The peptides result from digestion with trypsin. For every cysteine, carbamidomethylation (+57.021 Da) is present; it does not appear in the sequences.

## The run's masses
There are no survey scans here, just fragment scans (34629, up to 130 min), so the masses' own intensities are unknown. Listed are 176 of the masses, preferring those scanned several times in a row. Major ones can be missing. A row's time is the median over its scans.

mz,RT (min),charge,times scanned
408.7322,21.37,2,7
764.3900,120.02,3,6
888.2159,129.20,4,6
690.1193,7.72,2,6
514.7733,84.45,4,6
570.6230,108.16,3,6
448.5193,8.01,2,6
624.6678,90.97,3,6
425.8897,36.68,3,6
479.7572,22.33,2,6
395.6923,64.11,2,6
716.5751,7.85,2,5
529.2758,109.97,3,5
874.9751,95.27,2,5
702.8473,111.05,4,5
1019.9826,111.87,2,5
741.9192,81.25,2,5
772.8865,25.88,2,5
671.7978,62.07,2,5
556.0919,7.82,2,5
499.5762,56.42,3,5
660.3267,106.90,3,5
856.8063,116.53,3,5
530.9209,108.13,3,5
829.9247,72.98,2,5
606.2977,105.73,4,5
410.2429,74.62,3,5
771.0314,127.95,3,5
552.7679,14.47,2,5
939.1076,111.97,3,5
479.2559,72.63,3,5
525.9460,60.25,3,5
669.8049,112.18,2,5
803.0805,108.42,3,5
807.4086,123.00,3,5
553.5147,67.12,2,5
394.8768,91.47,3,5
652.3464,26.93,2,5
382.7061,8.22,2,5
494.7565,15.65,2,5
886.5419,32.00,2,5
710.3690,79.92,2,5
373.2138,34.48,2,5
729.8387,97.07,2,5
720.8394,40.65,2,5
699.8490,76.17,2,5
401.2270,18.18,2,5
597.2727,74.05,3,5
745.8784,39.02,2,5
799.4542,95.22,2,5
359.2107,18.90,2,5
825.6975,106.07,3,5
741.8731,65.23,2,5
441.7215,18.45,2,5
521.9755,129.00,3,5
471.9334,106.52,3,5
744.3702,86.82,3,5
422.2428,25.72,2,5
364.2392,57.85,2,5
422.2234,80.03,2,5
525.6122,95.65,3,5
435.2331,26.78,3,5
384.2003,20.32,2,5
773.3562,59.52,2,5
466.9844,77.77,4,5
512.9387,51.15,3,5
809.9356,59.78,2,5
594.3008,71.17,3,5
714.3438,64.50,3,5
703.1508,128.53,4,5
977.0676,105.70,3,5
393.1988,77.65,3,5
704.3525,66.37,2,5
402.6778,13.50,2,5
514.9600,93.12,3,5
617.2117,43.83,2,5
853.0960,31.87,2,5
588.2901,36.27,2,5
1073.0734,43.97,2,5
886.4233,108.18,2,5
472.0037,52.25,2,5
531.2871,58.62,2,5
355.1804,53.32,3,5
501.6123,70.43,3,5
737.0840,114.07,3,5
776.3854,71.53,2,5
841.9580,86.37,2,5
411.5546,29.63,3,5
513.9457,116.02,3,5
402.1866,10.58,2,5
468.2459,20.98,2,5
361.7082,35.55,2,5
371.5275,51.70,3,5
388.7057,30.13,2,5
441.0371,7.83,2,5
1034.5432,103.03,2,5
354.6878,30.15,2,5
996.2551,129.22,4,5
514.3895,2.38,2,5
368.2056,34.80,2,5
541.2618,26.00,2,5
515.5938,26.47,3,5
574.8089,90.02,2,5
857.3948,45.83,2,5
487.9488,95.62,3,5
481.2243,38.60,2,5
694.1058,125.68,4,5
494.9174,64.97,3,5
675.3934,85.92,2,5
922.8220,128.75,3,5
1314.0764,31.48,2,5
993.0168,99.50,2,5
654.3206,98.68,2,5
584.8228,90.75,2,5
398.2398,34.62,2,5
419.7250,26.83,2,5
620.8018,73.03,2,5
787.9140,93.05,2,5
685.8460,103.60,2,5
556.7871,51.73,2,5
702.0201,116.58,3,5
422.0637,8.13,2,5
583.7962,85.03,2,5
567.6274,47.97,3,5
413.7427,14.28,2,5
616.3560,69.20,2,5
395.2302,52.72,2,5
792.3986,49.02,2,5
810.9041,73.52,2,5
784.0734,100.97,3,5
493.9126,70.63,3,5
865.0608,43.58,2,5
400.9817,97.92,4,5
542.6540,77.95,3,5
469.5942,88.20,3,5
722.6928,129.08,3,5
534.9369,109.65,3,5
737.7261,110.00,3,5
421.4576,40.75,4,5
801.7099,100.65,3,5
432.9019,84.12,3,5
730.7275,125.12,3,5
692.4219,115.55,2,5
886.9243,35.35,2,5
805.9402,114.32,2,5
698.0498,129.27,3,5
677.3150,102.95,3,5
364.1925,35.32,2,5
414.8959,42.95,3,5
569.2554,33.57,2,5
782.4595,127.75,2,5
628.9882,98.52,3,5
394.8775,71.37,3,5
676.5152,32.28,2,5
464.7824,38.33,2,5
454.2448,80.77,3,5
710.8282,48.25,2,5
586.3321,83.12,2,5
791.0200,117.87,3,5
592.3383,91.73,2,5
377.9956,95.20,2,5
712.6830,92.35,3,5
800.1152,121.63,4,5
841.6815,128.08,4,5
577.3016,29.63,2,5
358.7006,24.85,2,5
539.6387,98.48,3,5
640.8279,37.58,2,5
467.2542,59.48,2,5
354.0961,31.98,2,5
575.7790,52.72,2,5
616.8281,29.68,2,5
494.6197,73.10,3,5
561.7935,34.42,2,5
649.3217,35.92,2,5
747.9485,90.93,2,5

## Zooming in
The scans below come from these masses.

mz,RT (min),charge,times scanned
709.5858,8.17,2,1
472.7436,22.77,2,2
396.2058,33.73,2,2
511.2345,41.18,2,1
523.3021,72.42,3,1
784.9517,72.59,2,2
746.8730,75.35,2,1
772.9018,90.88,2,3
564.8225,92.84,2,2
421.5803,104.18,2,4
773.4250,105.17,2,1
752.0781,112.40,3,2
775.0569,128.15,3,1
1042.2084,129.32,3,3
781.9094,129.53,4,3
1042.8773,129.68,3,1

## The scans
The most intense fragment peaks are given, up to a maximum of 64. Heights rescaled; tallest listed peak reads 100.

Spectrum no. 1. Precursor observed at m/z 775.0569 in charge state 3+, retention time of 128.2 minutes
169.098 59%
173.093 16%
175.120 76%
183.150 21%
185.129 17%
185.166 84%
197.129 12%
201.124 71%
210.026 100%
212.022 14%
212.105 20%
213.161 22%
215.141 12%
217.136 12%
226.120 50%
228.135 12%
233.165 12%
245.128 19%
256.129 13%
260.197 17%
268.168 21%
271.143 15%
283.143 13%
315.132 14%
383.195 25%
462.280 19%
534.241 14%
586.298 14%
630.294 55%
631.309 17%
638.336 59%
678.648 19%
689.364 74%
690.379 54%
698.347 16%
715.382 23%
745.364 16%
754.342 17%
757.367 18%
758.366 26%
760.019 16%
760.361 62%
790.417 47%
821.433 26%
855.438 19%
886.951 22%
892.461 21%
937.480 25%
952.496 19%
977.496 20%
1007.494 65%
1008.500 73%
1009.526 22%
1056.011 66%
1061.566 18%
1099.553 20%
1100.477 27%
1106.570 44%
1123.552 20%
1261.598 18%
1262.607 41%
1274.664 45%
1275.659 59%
Peptide call: QGSFNLAGVSSPAVDAMIDAMLK at M+1
Estimated confidence: 90%
Identified fragments: [(1008.500, "y9 M+1"), (1007.494, "y9"), (1275.659, "y12 M+1"), (630.294, "b6-NH3"), (690.379, "y6"), (1274.664, "y12"), (1106.570, "y10"), (758.366, "b8-NH3"), (821.433, "y7"), (383.195, "int PAVD"), (268.168, "int PAV"), (892.461, "y8"), (245.128, "a3"), (462.280, "y4"), (757.367, "b8-H2O"), (260.197, "y2"), (534.241, "b5"), (256.129, "int SPA"), (228.135, "int AGV")]

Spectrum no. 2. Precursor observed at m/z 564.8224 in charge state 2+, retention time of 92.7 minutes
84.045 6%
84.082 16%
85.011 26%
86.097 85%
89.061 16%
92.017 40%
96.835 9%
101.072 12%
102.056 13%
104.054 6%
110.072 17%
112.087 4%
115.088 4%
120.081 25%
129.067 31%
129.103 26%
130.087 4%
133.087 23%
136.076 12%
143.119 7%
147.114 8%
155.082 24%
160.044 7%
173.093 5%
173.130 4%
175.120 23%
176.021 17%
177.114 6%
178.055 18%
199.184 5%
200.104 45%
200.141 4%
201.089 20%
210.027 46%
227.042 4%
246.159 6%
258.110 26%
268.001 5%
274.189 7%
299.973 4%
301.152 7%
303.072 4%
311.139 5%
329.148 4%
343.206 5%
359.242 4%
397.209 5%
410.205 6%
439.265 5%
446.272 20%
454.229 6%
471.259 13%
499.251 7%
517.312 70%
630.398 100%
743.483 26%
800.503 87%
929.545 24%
Peptide call: AGAEGLIASLAR
Estimated confidence: 99%
Identified fragments: [(630.398, "y6"), (800.503, "y8"), (86.097, "immonium L/I"), (517.312, "y5"), (200.104, "b3"), (129.067, "b2"), (258.110, "int GAE"), (743.483, "y7"), (929.545, "y9"), (175.120, "y1"), (201.089, "int AE"), (446.272, "y4"), (102.056, "immonium E"), (471.259, "a6"), (101.072, "a2"), (301.152, "a4"), (499.251, "b6"), (246.159, "y2"), (84.045, "immonium E-H2O"), (311.139, "b4-H2O"), (173.093, "int AE-CO"), (329.148, "b4"), (359.242, "y3"), (112.087, "immonium R-NH3")]

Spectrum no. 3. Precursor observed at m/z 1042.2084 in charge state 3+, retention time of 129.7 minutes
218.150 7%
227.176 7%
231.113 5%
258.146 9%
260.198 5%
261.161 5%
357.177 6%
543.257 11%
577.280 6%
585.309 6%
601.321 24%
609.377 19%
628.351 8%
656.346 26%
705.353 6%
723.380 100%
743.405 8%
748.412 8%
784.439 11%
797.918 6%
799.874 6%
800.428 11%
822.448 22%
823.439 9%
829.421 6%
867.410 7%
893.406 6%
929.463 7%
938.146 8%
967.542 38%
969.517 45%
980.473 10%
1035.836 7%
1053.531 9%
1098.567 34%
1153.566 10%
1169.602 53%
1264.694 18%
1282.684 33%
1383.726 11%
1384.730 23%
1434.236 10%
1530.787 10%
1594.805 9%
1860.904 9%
Peptide call: LGADWIKPGNLVSN(+0.98)GAFTLAEFVPNDHIK
Estimated confidence: 85%
Alternative assignments: LGADWIKPGN(+0.98)LVSNGAFTLAEFVPNDHIK, 5%
Identified fragments (top candidate): [(723.380, "y6"), (1169.602, "y10"), (969.517, "y8"), (1098.567, "y9"), (1282.684, "y11"), (656.346, "b6"), (1384.730, "y25++"), (822.448, "y7"), (1264.694, "b12"), (543.257, "b5"), (784.439, "b7"), (1383.726, "y12"), (1530.787, "y13"), (1860.904, "y17"), (1594.805, "b16"), (628.351, "a6"), (797.918, "b16++"), (357.177, "b4"), (585.309, "y10++"), (260.198, "y2")]

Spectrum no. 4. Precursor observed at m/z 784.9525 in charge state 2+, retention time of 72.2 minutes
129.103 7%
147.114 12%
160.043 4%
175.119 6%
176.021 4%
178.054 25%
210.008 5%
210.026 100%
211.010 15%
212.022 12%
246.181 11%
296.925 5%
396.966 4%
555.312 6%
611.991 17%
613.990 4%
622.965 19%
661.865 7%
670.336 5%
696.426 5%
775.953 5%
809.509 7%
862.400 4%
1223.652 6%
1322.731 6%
Peptide call: RQVIAQIGNENVVK at M+1
Estimated confidence: 90%
Identified fragments: [(147.114, "y1"), (246.181, "y2"), (809.509, "b7"), (661.865, "b12++"), (129.103, "y1-H2O"), (555.312, "b10++"), (1322.731, "b12"), (1223.652, "b11"), (696.426, "b6"), (775.953, "precursor-NH3++")]

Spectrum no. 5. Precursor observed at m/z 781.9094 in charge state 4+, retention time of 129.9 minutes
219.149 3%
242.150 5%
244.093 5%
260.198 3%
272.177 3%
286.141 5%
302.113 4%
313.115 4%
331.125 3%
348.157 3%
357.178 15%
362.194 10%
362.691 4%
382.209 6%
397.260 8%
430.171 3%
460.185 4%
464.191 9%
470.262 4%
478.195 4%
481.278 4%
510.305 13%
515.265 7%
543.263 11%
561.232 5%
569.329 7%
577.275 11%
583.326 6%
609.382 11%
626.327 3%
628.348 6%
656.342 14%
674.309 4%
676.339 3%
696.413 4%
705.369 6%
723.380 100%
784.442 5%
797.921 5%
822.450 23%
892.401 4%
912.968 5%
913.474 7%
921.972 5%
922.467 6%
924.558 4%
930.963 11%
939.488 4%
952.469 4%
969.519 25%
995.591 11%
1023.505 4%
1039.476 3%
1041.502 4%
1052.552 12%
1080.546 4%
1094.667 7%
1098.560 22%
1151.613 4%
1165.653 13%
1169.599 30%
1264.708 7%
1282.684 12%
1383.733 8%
Same neutral mass as scan 3, in a different charge state and at about the same time. Shared peaks include that scan's y2, y6, y7, y8, y9, y10, y11 and y12.
Peptide call: LGADWIKPGNLVSN(+0.98)GAFTLAEFVPNDHIK
Estimated confidence: 90%
Identified fragments: [(723.380, "y6"), (1169.599, "y10"), (969.519, "y8"), (822.450, "y7"), (1098.560, "y9"), (357.178, "b4"), (656.342, "b6"), (1282.684, "y11"), (1052.552, "b10"), (543.263, "b5"), (930.963, "y17++"), (577.275, "int PNDHI"), (362.194, "y6++"), (464.191, "int PNDH"), (397.260, "y3"), (1383.733, "y12"), (515.265, "a5"), (1264.708, "b12"), (913.474, "b18-H2O++ M+1"), (922.467, "b18++ M+1"), (628.348, "a6"), (705.369, "y6-H2O"), (382.209, "int PGNL"), (583.326, "b11++"), (784.442, "b7"), (244.093, "int GAD"), (912.968, "b18-H2O++"), (921.972, "b18++"), (242.150, "b3"), (797.921, "b16++"), (481.278, "int PGNLV"), (1080.546, "y9-H2O"), (302.113, "int DW"), (626.327, "y5"), (430.171, "int GADW"), (348.157, "int AEF"), (260.198, "y2"), (331.125, "int SN(+0.98)GA")]

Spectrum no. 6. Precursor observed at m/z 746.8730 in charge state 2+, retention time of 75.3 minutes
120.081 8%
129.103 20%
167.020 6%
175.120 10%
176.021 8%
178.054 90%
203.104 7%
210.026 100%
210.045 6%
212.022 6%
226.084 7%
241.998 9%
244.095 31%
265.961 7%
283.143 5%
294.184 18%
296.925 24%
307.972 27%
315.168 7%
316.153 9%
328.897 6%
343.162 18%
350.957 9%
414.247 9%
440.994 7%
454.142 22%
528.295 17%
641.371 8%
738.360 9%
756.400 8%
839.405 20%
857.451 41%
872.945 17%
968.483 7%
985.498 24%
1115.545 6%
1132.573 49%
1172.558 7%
Peptide call: SSSVFQTDINPAAR
Estimated confidence: 99%
Identified fragments: [(1132.573, "y10"), (857.451, "y8"), (244.095, "b3-H2O"), (985.498, "y9"), (343.162, "b4-H2O"), (528.295, "y5"), (175.120, "y1"), (414.247, "y4"), (738.360, "precursor-NH3++"), (120.081, "immonium F"), (756.400, "y7"), (641.371, "y6"), (968.483, "y9-NH3"), (1115.545, "y10-NH3")]

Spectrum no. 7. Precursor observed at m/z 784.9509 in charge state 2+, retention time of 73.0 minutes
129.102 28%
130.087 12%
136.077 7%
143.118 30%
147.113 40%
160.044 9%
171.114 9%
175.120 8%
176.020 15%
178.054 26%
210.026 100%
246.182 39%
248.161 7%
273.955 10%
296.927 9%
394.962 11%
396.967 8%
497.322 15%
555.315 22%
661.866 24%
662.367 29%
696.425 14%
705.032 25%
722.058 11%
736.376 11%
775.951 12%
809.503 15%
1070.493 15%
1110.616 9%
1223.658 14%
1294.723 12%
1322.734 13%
Peptide call: RQVIAQIGNENVVK at M+1
Estimated confidence: 99%
Identified fragments: [(147.113, "y1"), (246.182, "y2"), (662.367, "b12++ M+1"), (129.102, "y1-H2O"), (661.866, "b12++"), (555.315, "b10++"), (809.503, "b7"), (497.322, "b4"), (696.425, "b6"), (1223.658, "b11"), (1322.734, "b12"), (1294.723, "a12"), (775.951, "precursor-NH3++"), (130.087, "y1-NH3")]

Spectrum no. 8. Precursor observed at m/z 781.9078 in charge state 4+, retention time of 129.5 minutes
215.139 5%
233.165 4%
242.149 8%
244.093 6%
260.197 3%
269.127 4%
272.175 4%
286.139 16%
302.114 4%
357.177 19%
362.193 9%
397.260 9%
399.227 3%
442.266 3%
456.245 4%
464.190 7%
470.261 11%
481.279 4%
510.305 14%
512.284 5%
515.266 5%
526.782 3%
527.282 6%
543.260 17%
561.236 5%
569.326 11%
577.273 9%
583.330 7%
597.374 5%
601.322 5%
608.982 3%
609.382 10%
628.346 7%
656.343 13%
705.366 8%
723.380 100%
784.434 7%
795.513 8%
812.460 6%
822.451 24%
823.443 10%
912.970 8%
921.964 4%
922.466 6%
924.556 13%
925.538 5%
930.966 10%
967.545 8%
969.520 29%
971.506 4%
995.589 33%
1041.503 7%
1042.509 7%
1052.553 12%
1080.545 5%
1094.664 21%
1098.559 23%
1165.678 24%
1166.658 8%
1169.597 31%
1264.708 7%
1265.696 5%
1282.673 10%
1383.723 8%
Same neutral mass as scan 3, in a different charge state and at about the same time. Recurring here: that scan's y2, y6, y7, y8, y9, y10, y11 and y12.
Peptide call: LGADWIKPGNLVSN(+0.98)GAFTLAEFVPNDHIK
Estimated confidence: 90%
Identified fragments: [(723.380, "y6"), (1169.597, "y10"), (969.520, "y8"), (822.451, "y7"), (1098.559, "y9"), (357.177, "b4"), (543.260, "b5"), (656.343, "b6"), (1052.553, "b10"), (1282.673, "y11"), (930.966, "y17++"), (397.260, "y3"), (362.193, "y6++"), (577.273, "int PNDHI"), (1383.723, "y12"), (912.970, "b18-H2O++"), (705.366, "y6-H2O"), (242.149, "b3"), (464.190, "int PNDH"), (784.434, "b7"), (583.330, "b11++"), (628.346, "a6"), (1264.708, "b12"), (244.093, "int GAD"), (922.466, "b18++ M+1"), (515.266, "a5"), (215.139, "int TL"), (512.284, "y4"), (1080.545, "y9-H2O"), (971.506, "y18-H2O++"), (302.114, "int DW"), (921.964, "b18++"), (481.279, "int PGNLV"), (269.127, "int PGN"), (526.782, "b10++"), (260.197, "y2")]

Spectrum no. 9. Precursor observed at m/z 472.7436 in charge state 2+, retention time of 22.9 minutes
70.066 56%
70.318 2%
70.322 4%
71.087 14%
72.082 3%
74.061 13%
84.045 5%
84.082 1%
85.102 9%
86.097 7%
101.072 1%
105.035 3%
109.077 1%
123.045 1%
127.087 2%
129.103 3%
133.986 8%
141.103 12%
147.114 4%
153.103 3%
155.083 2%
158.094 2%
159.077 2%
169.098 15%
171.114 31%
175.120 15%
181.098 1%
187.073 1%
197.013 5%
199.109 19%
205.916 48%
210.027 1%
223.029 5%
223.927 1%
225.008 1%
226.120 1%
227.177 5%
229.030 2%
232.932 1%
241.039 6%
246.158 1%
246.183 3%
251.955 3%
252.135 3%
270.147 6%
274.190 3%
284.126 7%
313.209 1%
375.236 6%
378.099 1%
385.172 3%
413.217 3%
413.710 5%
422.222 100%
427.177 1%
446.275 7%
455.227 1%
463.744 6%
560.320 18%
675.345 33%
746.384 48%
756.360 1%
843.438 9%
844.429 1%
Peptide call: TPADNATVR
Estimated confidence: 99%
Identified fragments: [(422.222, "y8++"), (70.066, "immonium P"), (746.384, "y7"), (675.345, "y6"), (171.114, "a2"), (199.109, "b2"), (560.320, "y5"), (175.120, "y1"), (169.098, "int PA"), (74.061, "a1"), (141.103, "int PA-CO"), (843.438, "y8"), (446.275, "y4"), (284.126, "int PAD"), (270.147, "b3"), (375.236, "y3"), (463.744, "precursor-H2O++"), (413.710, "y8-NH3++"), (385.172, "b4"), (413.217, "y8-H2O++"), (72.082, "immonium V"), (252.135, "b3-H2O"), (274.190, "y2"), (158.094, "y1-NH3"), (159.077, "int AD-CO"), (187.073, "int AD"), (181.098, "b2-H2O")]

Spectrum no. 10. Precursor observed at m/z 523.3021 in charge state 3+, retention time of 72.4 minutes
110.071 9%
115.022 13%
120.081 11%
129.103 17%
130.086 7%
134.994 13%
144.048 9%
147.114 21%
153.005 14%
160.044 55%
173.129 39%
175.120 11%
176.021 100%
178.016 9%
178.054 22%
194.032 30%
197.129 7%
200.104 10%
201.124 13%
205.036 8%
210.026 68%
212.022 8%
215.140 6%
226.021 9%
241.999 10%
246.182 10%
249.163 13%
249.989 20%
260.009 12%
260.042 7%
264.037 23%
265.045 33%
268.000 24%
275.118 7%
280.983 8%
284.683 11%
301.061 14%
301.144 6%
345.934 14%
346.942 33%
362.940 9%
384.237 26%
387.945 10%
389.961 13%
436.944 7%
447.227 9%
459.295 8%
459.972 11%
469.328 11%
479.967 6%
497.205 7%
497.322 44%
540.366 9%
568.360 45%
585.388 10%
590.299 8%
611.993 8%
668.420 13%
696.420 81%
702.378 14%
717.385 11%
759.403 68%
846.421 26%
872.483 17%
Peptide call: RQVIAQIGNENVVK
Estimated confidence: 99%
Identified fragments: [(696.420, "b6"), (759.403, "y7"), (568.360, "b5"), (497.322, "b4"), (173.129, "y3++"), (384.237, "b3"), (147.114, "y1"), (129.103, "y1-H2O"), (872.483, "y8"), (702.378, "y6"), (249.163, "b4++"), (668.420, "a6"), (284.683, "b5++"), (469.328, "a4"), (246.182, "y2"), (540.366, "a5"), (459.295, "y4"), (130.086, "y1-NH3")]

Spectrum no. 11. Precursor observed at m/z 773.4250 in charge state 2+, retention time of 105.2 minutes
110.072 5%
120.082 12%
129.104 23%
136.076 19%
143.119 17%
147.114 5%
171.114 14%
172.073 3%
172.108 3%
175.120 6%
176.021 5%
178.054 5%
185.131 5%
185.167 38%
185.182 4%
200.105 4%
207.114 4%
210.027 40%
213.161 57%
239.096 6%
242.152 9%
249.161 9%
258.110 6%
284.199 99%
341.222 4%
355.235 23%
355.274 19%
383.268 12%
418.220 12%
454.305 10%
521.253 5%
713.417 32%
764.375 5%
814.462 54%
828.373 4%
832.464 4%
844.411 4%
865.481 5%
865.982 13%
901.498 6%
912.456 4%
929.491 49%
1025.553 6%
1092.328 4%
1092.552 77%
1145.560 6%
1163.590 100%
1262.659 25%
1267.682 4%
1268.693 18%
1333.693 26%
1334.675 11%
Peptide call: VLAVAYDTPVVGWR
Estimated confidence: 99%
Identified fragments: [(1163.590, "y10"), (284.199, "b3"), (1092.552, "y9"), (213.161, "b2"), (814.462, "y7"), (929.491, "y8"), (185.167, "a2"), (713.417, "y6"), (1333.693, "y12"), (1262.659, "y11"), (355.235, "int LAVA"), (355.274, "a4"), (136.076, "immonium Y"), (143.119, "int AV-CO"), (171.114, "int AV"), (383.268, "b4"), (418.220, "y3"), (454.305, "b5"), (242.152, "int AVA"), (175.120, "y1"), (185.131, "int LA"), (912.456, "y8-NH3")]

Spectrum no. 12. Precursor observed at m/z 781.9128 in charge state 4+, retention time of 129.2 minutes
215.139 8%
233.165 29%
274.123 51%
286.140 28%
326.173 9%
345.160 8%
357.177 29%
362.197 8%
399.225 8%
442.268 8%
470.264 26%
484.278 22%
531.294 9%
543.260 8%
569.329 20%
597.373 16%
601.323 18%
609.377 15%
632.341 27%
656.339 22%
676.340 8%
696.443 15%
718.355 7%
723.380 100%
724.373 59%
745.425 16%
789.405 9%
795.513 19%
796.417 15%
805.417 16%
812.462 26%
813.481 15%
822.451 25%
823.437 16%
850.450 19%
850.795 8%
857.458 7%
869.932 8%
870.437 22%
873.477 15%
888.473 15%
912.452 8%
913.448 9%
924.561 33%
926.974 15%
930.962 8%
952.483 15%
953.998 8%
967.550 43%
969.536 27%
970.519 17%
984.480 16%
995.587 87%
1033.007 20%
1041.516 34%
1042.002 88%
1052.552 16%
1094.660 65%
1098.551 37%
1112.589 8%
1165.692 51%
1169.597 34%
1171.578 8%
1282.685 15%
Peptide call: LGADWIKPGNLVSNGAFTLAEFVPNDHIK at M+1
Estimated confidence: 50%
Alternative assignments: LGADWIKPGNLVSN(+0.98)GAFTLAEFVPNDHIK, 40%
Identified fragments (top candidate): [(723.380, "y6"), (1098.551, "y9"), (1169.597, "y10"), (357.177, "b4"), (822.451, "y7"), (656.339, "b6"), (1052.552, "b10"), (805.417, "y7-NH3"), (823.437, "y23+++"), (952.483, "y8-NH3"), (1282.685, "y11"), (362.197, "y6++"), (543.260, "b5")]

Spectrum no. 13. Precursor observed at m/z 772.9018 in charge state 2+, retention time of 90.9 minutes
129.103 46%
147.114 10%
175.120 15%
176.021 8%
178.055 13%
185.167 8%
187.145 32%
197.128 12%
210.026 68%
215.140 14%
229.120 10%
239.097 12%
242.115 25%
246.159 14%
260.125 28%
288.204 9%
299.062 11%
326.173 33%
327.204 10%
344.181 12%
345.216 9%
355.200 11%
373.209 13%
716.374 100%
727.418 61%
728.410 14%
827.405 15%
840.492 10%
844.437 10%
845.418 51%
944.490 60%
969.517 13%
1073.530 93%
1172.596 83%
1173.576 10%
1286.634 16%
Peptide call: TGTIVEVEPFPEAR
Estimated confidence: 99%
Identified fragments: [(716.374, "y6"), (1172.596, "y10"), (944.490, "y8"), (845.418, "y7"), (326.173, "int VEP"), (187.145, "int TI-CO"), (260.125, "b3"), (242.115, "b3-H2O"), (827.405, "y7-H2O"), (175.120, "y1"), (246.159, "y2"), (215.140, "int TI"), (373.209, "b4"), (197.128, "int TI-H2O"), (355.200, "b4-H2O"), (229.120, "int VE"), (345.216, "a4")]

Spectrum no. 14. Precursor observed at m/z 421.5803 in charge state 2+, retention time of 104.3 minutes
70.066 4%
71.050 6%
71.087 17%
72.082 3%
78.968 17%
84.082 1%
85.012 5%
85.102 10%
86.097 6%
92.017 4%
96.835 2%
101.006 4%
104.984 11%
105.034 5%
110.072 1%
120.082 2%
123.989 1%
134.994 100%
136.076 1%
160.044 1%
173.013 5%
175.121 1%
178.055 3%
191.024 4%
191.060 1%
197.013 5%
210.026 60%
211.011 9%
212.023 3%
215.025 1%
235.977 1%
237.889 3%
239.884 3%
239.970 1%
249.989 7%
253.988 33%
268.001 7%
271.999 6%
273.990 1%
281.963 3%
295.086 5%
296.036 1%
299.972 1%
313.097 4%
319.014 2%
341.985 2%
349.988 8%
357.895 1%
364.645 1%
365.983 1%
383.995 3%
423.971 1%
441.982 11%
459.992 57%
Peptide call: none found

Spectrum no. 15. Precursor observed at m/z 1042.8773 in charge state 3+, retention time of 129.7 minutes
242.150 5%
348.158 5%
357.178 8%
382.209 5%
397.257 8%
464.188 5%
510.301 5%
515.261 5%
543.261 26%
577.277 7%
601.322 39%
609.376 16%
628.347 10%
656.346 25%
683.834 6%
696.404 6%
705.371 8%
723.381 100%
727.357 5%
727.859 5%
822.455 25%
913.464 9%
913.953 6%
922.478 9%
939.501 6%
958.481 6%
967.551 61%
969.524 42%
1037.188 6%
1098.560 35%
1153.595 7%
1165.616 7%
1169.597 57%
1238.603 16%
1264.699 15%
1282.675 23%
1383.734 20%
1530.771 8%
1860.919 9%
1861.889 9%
Peptide call: LGADWIKPGNLVSN(+0.98)GAFTLAEFVPNDHIK at M+2
Estimated confidence: 90%
Identified fragments: [(723.381, "y6"), (1169.597, "y10"), (969.524, "y8"), (1098.560, "y9"), (543.261, "b5"), (656.346, "b6"), (822.455, "y7"), (1282.675, "y11"), (1383.734, "y12"), (1264.699, "b12"), (628.347, "a6"), (1860.919, "y17"), (913.464, "b18-NH3++"), (397.257, "y3"), (357.178, "b4"), (1530.771, "y13"), (705.371, "y6-H2O"), (1165.616, "b11"), (577.277, "int PNDHI"), (382.209, "int PGNL"), (515.261, "a5"), (348.158, "int AEF"), (242.150, "b3"), (464.188, "int PNDH")]

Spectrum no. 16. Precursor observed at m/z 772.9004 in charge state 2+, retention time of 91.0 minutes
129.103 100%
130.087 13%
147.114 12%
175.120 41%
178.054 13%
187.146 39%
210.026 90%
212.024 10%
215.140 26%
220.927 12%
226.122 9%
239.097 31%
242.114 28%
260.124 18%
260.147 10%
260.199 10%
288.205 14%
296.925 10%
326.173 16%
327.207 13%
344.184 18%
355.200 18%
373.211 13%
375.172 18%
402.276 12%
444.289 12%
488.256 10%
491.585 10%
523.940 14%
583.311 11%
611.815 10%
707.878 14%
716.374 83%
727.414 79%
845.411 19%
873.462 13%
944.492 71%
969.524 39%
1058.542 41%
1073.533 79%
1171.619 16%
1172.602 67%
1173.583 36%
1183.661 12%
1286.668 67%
The same precursor as scan 13 and at about the same time. Shared peaks include that scan's b3, b4, y1, y6, y7, y8 and y10.
Peptide call: TGTIVEVEPFPEAR
Estimated confidence: 99%
Identified fragments: [(716.374, "y6"), (1073.533, "b10"), (944.492, "y8"), (1172.602, "y10"), (175.120, "y1"), (242.114, "b3-H2O"), (845.411, "y7"), (355.200, "b4-H2O"), (260.124, "b3"), (326.173, "int VEP"), (373.211, "b4"), (583.311, "b6-H2O")]
Another precursor seems to contribute: MKDLNANDIEAAIK (2+, m/z 773.40): y1 147.114, y2 260.199, b3 375.172, y4 402.276, b4 488.256, y12 1286.668

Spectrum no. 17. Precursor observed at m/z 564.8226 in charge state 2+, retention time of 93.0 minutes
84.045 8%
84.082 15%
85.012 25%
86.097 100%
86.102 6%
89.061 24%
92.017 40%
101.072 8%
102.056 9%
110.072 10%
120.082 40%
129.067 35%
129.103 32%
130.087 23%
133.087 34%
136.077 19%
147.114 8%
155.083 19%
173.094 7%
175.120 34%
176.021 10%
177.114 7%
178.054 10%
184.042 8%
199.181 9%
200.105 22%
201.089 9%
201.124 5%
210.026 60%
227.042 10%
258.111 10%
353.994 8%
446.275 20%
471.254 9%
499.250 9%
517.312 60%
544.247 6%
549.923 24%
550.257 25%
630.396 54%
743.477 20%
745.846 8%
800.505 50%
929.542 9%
The same precursor as scan 2 and at about the same time. Recurring here: that scan's b6, y1, y4, y5, y6, y7, y8 and y9.
Peptide call: AGAEGLIASLAR
Estimated confidence: 99%
Identified fragments: [(86.097, "immonium L/I"), (517.312, "y5"), (630.396, "y6"), (800.505, "y8"), (129.067, "b2"), (175.120, "y1"), (200.105, "b3"), (743.477, "y7"), (446.275, "y4"), (258.111, "int GAE"), (102.056, "immonium E"), (499.250, "b6"), (201.089, "int AE"), (929.542, "y9"), (101.072, "a2"), (84.045, "immonium E-H2O"), (173.094, "int AE-CO"), (201.124, "int SL")]

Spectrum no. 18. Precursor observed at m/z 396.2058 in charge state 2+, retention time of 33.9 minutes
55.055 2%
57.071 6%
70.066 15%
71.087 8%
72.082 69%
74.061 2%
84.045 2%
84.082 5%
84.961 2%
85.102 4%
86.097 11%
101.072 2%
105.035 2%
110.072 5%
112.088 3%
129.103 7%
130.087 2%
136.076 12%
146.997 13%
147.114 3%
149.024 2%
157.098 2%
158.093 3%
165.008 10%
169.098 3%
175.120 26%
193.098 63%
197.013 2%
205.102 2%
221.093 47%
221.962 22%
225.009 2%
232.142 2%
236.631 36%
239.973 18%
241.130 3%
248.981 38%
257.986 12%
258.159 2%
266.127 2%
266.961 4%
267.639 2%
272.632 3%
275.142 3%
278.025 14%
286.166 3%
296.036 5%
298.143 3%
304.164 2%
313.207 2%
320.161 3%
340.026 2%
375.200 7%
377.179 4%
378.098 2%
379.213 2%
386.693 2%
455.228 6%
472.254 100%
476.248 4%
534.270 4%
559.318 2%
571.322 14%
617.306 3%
Peptide call: GYVPAER
Estimated confidence: 99%
Identified fragments: [(472.254, "y4"), (72.082, "immonium V"), (193.098, "a2"), (221.093, "b2"), (236.631, "y4++"), (175.120, "y1"), (70.066, "immonium P"), (571.322, "y5"), (136.076, "immonium Y"), (375.200, "y3"), (455.228, "y4-NH3"), (112.088, "immonium R-NH3"), (320.161, "b3"), (286.166, "y5++"), (169.098, "int PA"), (158.093, "y1-NH3"), (298.143, "int PAE"), (304.164, "y2"), (84.045, "immonium E-H2O")]

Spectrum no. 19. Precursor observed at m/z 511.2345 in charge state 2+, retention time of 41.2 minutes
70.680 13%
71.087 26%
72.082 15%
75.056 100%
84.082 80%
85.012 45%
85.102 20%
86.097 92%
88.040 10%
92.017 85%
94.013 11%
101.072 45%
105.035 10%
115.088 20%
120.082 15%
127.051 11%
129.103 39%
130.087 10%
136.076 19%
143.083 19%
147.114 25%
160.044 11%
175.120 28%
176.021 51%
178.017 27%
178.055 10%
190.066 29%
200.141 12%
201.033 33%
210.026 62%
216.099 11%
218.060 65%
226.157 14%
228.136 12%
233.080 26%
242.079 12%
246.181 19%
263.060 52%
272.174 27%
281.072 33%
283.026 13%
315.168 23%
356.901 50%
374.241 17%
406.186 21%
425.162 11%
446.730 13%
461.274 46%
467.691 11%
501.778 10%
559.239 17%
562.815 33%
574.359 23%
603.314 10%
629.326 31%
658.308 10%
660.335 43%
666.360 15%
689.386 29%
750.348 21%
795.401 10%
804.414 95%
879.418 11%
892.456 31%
Peptide call: GCDDISGAVK
Estimated confidence: 99%
Identified fragments: [(804.414, "y8"), (86.097, "immonium L/I"), (84.082, "immonium K-NH3"), (218.060, "b2"), (461.274, "y5"), (129.103, "y1-H2O"), (689.386, "y7"), (190.066, "a2"), (147.114, "y1"), (315.168, "int SGAV"), (574.359, "y6"), (246.181, "y2"), (374.241, "y4"), (72.082, "immonium V"), (228.136, "int GAV"), (216.099, "int SGA"), (88.040, "immonium D"), (130.087, "y1-NH3")]

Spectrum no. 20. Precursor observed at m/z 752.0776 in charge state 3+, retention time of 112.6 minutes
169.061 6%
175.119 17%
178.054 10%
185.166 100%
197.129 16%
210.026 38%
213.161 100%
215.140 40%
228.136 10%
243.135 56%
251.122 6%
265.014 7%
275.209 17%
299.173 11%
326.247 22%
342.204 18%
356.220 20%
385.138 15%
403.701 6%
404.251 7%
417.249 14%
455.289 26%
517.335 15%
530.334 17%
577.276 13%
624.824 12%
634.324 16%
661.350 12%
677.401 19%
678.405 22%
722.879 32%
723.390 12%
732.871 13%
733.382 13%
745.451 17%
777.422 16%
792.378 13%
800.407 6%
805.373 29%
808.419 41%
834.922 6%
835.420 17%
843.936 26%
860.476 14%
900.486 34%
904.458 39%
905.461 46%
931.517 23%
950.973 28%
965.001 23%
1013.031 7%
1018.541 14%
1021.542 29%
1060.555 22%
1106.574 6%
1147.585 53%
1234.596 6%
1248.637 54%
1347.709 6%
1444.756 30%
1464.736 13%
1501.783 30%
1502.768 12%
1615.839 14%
Peptide call: IVLELANGPVTSEADEVLEKK
Estimated confidence: 99%
Identified fragments: [(185.166, "a2"), (213.161, "b2"), (243.135, "int LE"), (1248.637, "y11"), (1147.585, "y10"), (808.419, "y15++"), (215.140, "int LE-CO"), (900.486, "y17++"), (722.879, "y13++"), (1501.783, "y14"), (1444.756, "y13"), (1021.542, "y19++"), (455.289, "b4"), (843.936, "y16++"), (965.001, "y18++"), (931.517, "y8"), (326.247, "b3"), (1060.555, "y9"), (356.220, "int LEL"), (342.204, "int VLE"), (745.451, "y6"), (275.209, "y2"), (835.420, "y16-NH3++"), (197.129, "int PV"), (517.335, "y4"), (1615.839, "y15"), (860.476, "y7"), (624.824, "y11++"), (299.173, "int LAN"), (1013.031, "y19-NH3++"), (404.251, "y3"), (1347.709, "y12"), (834.922, "y16-H2O++")]

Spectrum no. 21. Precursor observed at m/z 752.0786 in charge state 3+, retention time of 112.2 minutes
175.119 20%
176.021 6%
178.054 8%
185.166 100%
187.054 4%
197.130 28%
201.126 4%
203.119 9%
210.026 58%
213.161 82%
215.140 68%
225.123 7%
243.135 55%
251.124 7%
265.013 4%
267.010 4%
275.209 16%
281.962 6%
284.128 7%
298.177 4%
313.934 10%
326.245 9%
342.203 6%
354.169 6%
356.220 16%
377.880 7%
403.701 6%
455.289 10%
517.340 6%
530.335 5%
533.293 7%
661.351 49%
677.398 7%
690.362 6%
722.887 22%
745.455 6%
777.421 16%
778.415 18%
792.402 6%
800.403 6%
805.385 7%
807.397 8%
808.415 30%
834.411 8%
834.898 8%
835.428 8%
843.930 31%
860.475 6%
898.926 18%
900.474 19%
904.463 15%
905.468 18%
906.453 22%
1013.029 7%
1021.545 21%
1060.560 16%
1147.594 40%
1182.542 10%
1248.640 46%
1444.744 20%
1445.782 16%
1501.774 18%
The same precursor as scan 20 and at about the same time. Shared peaks include that scan's y11, y13, y13++, y14, y15++, y16++, y17++ and y19++.
Peptide call: IVLELANGPVTSEADEVLEKK
Estimated confidence: 99%
Identified fragments: [(185.166, "a2"), (213.161, "b2"), (215.140, "int LE-CO"), (243.135, "int LE"), (1248.640, "y11"), (1147.594, "y10"), (843.930, "y16++"), (808.415, "y15++"), (197.130, "int PV"), (722.887, "y13++"), (1021.545, "y19++"), (1444.744, "y13"), (900.474, "y17++"), (1501.774, "y14"), (356.220, "int LEL"), (275.209, "y2"), (1060.560, "y9"), (455.289, "b4"), (326.245, "b3"), (835.428, "y16-NH3++"), (1013.029, "y19-NH3++"), (225.123, "int LE-H2O"), (517.340, "y4"), (745.455, "y6"), (342.203, "int VLE"), (860.475, "y7"), (201.126, "int VT"), (298.177, "int PVT")]

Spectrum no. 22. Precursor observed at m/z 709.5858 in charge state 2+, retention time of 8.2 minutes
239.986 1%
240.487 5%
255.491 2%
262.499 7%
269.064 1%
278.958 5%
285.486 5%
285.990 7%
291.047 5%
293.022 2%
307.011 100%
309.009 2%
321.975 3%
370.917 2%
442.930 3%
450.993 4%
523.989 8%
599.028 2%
Peptide call: none found

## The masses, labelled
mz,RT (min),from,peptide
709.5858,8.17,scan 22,not assigned
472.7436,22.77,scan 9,TPADNATVR
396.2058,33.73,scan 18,GYVPAER
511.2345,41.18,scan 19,GCDDISGAVK
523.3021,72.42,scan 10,RQVIAQIGNENVVK
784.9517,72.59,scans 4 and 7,RQVIAQIGNENVVK at M+1
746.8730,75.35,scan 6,SSSVFQTDINPAAR
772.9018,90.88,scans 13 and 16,TGTIVEVEPFPEAR
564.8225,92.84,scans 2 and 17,AGAEGLIASLAR
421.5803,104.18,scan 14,not assigned
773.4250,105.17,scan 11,VLAVAYDTPVVGWR
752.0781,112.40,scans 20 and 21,IVLELANGPVTSEADEVLEKK
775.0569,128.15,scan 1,QGSFNLAGVSSPAVDAMIDAMLK at M+1
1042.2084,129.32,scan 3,LGADWIKPGNLVSN(+0.98)GAFTLAEFVPNDHIK (site uncertain)
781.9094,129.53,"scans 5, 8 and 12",LGADWIKPGNLVSN(+0.98)GAFTLAEFVPNDHIK
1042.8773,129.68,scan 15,LGADWIKPGNLVSN(+0.98)GAFTLAEFVPNDHIK at M+2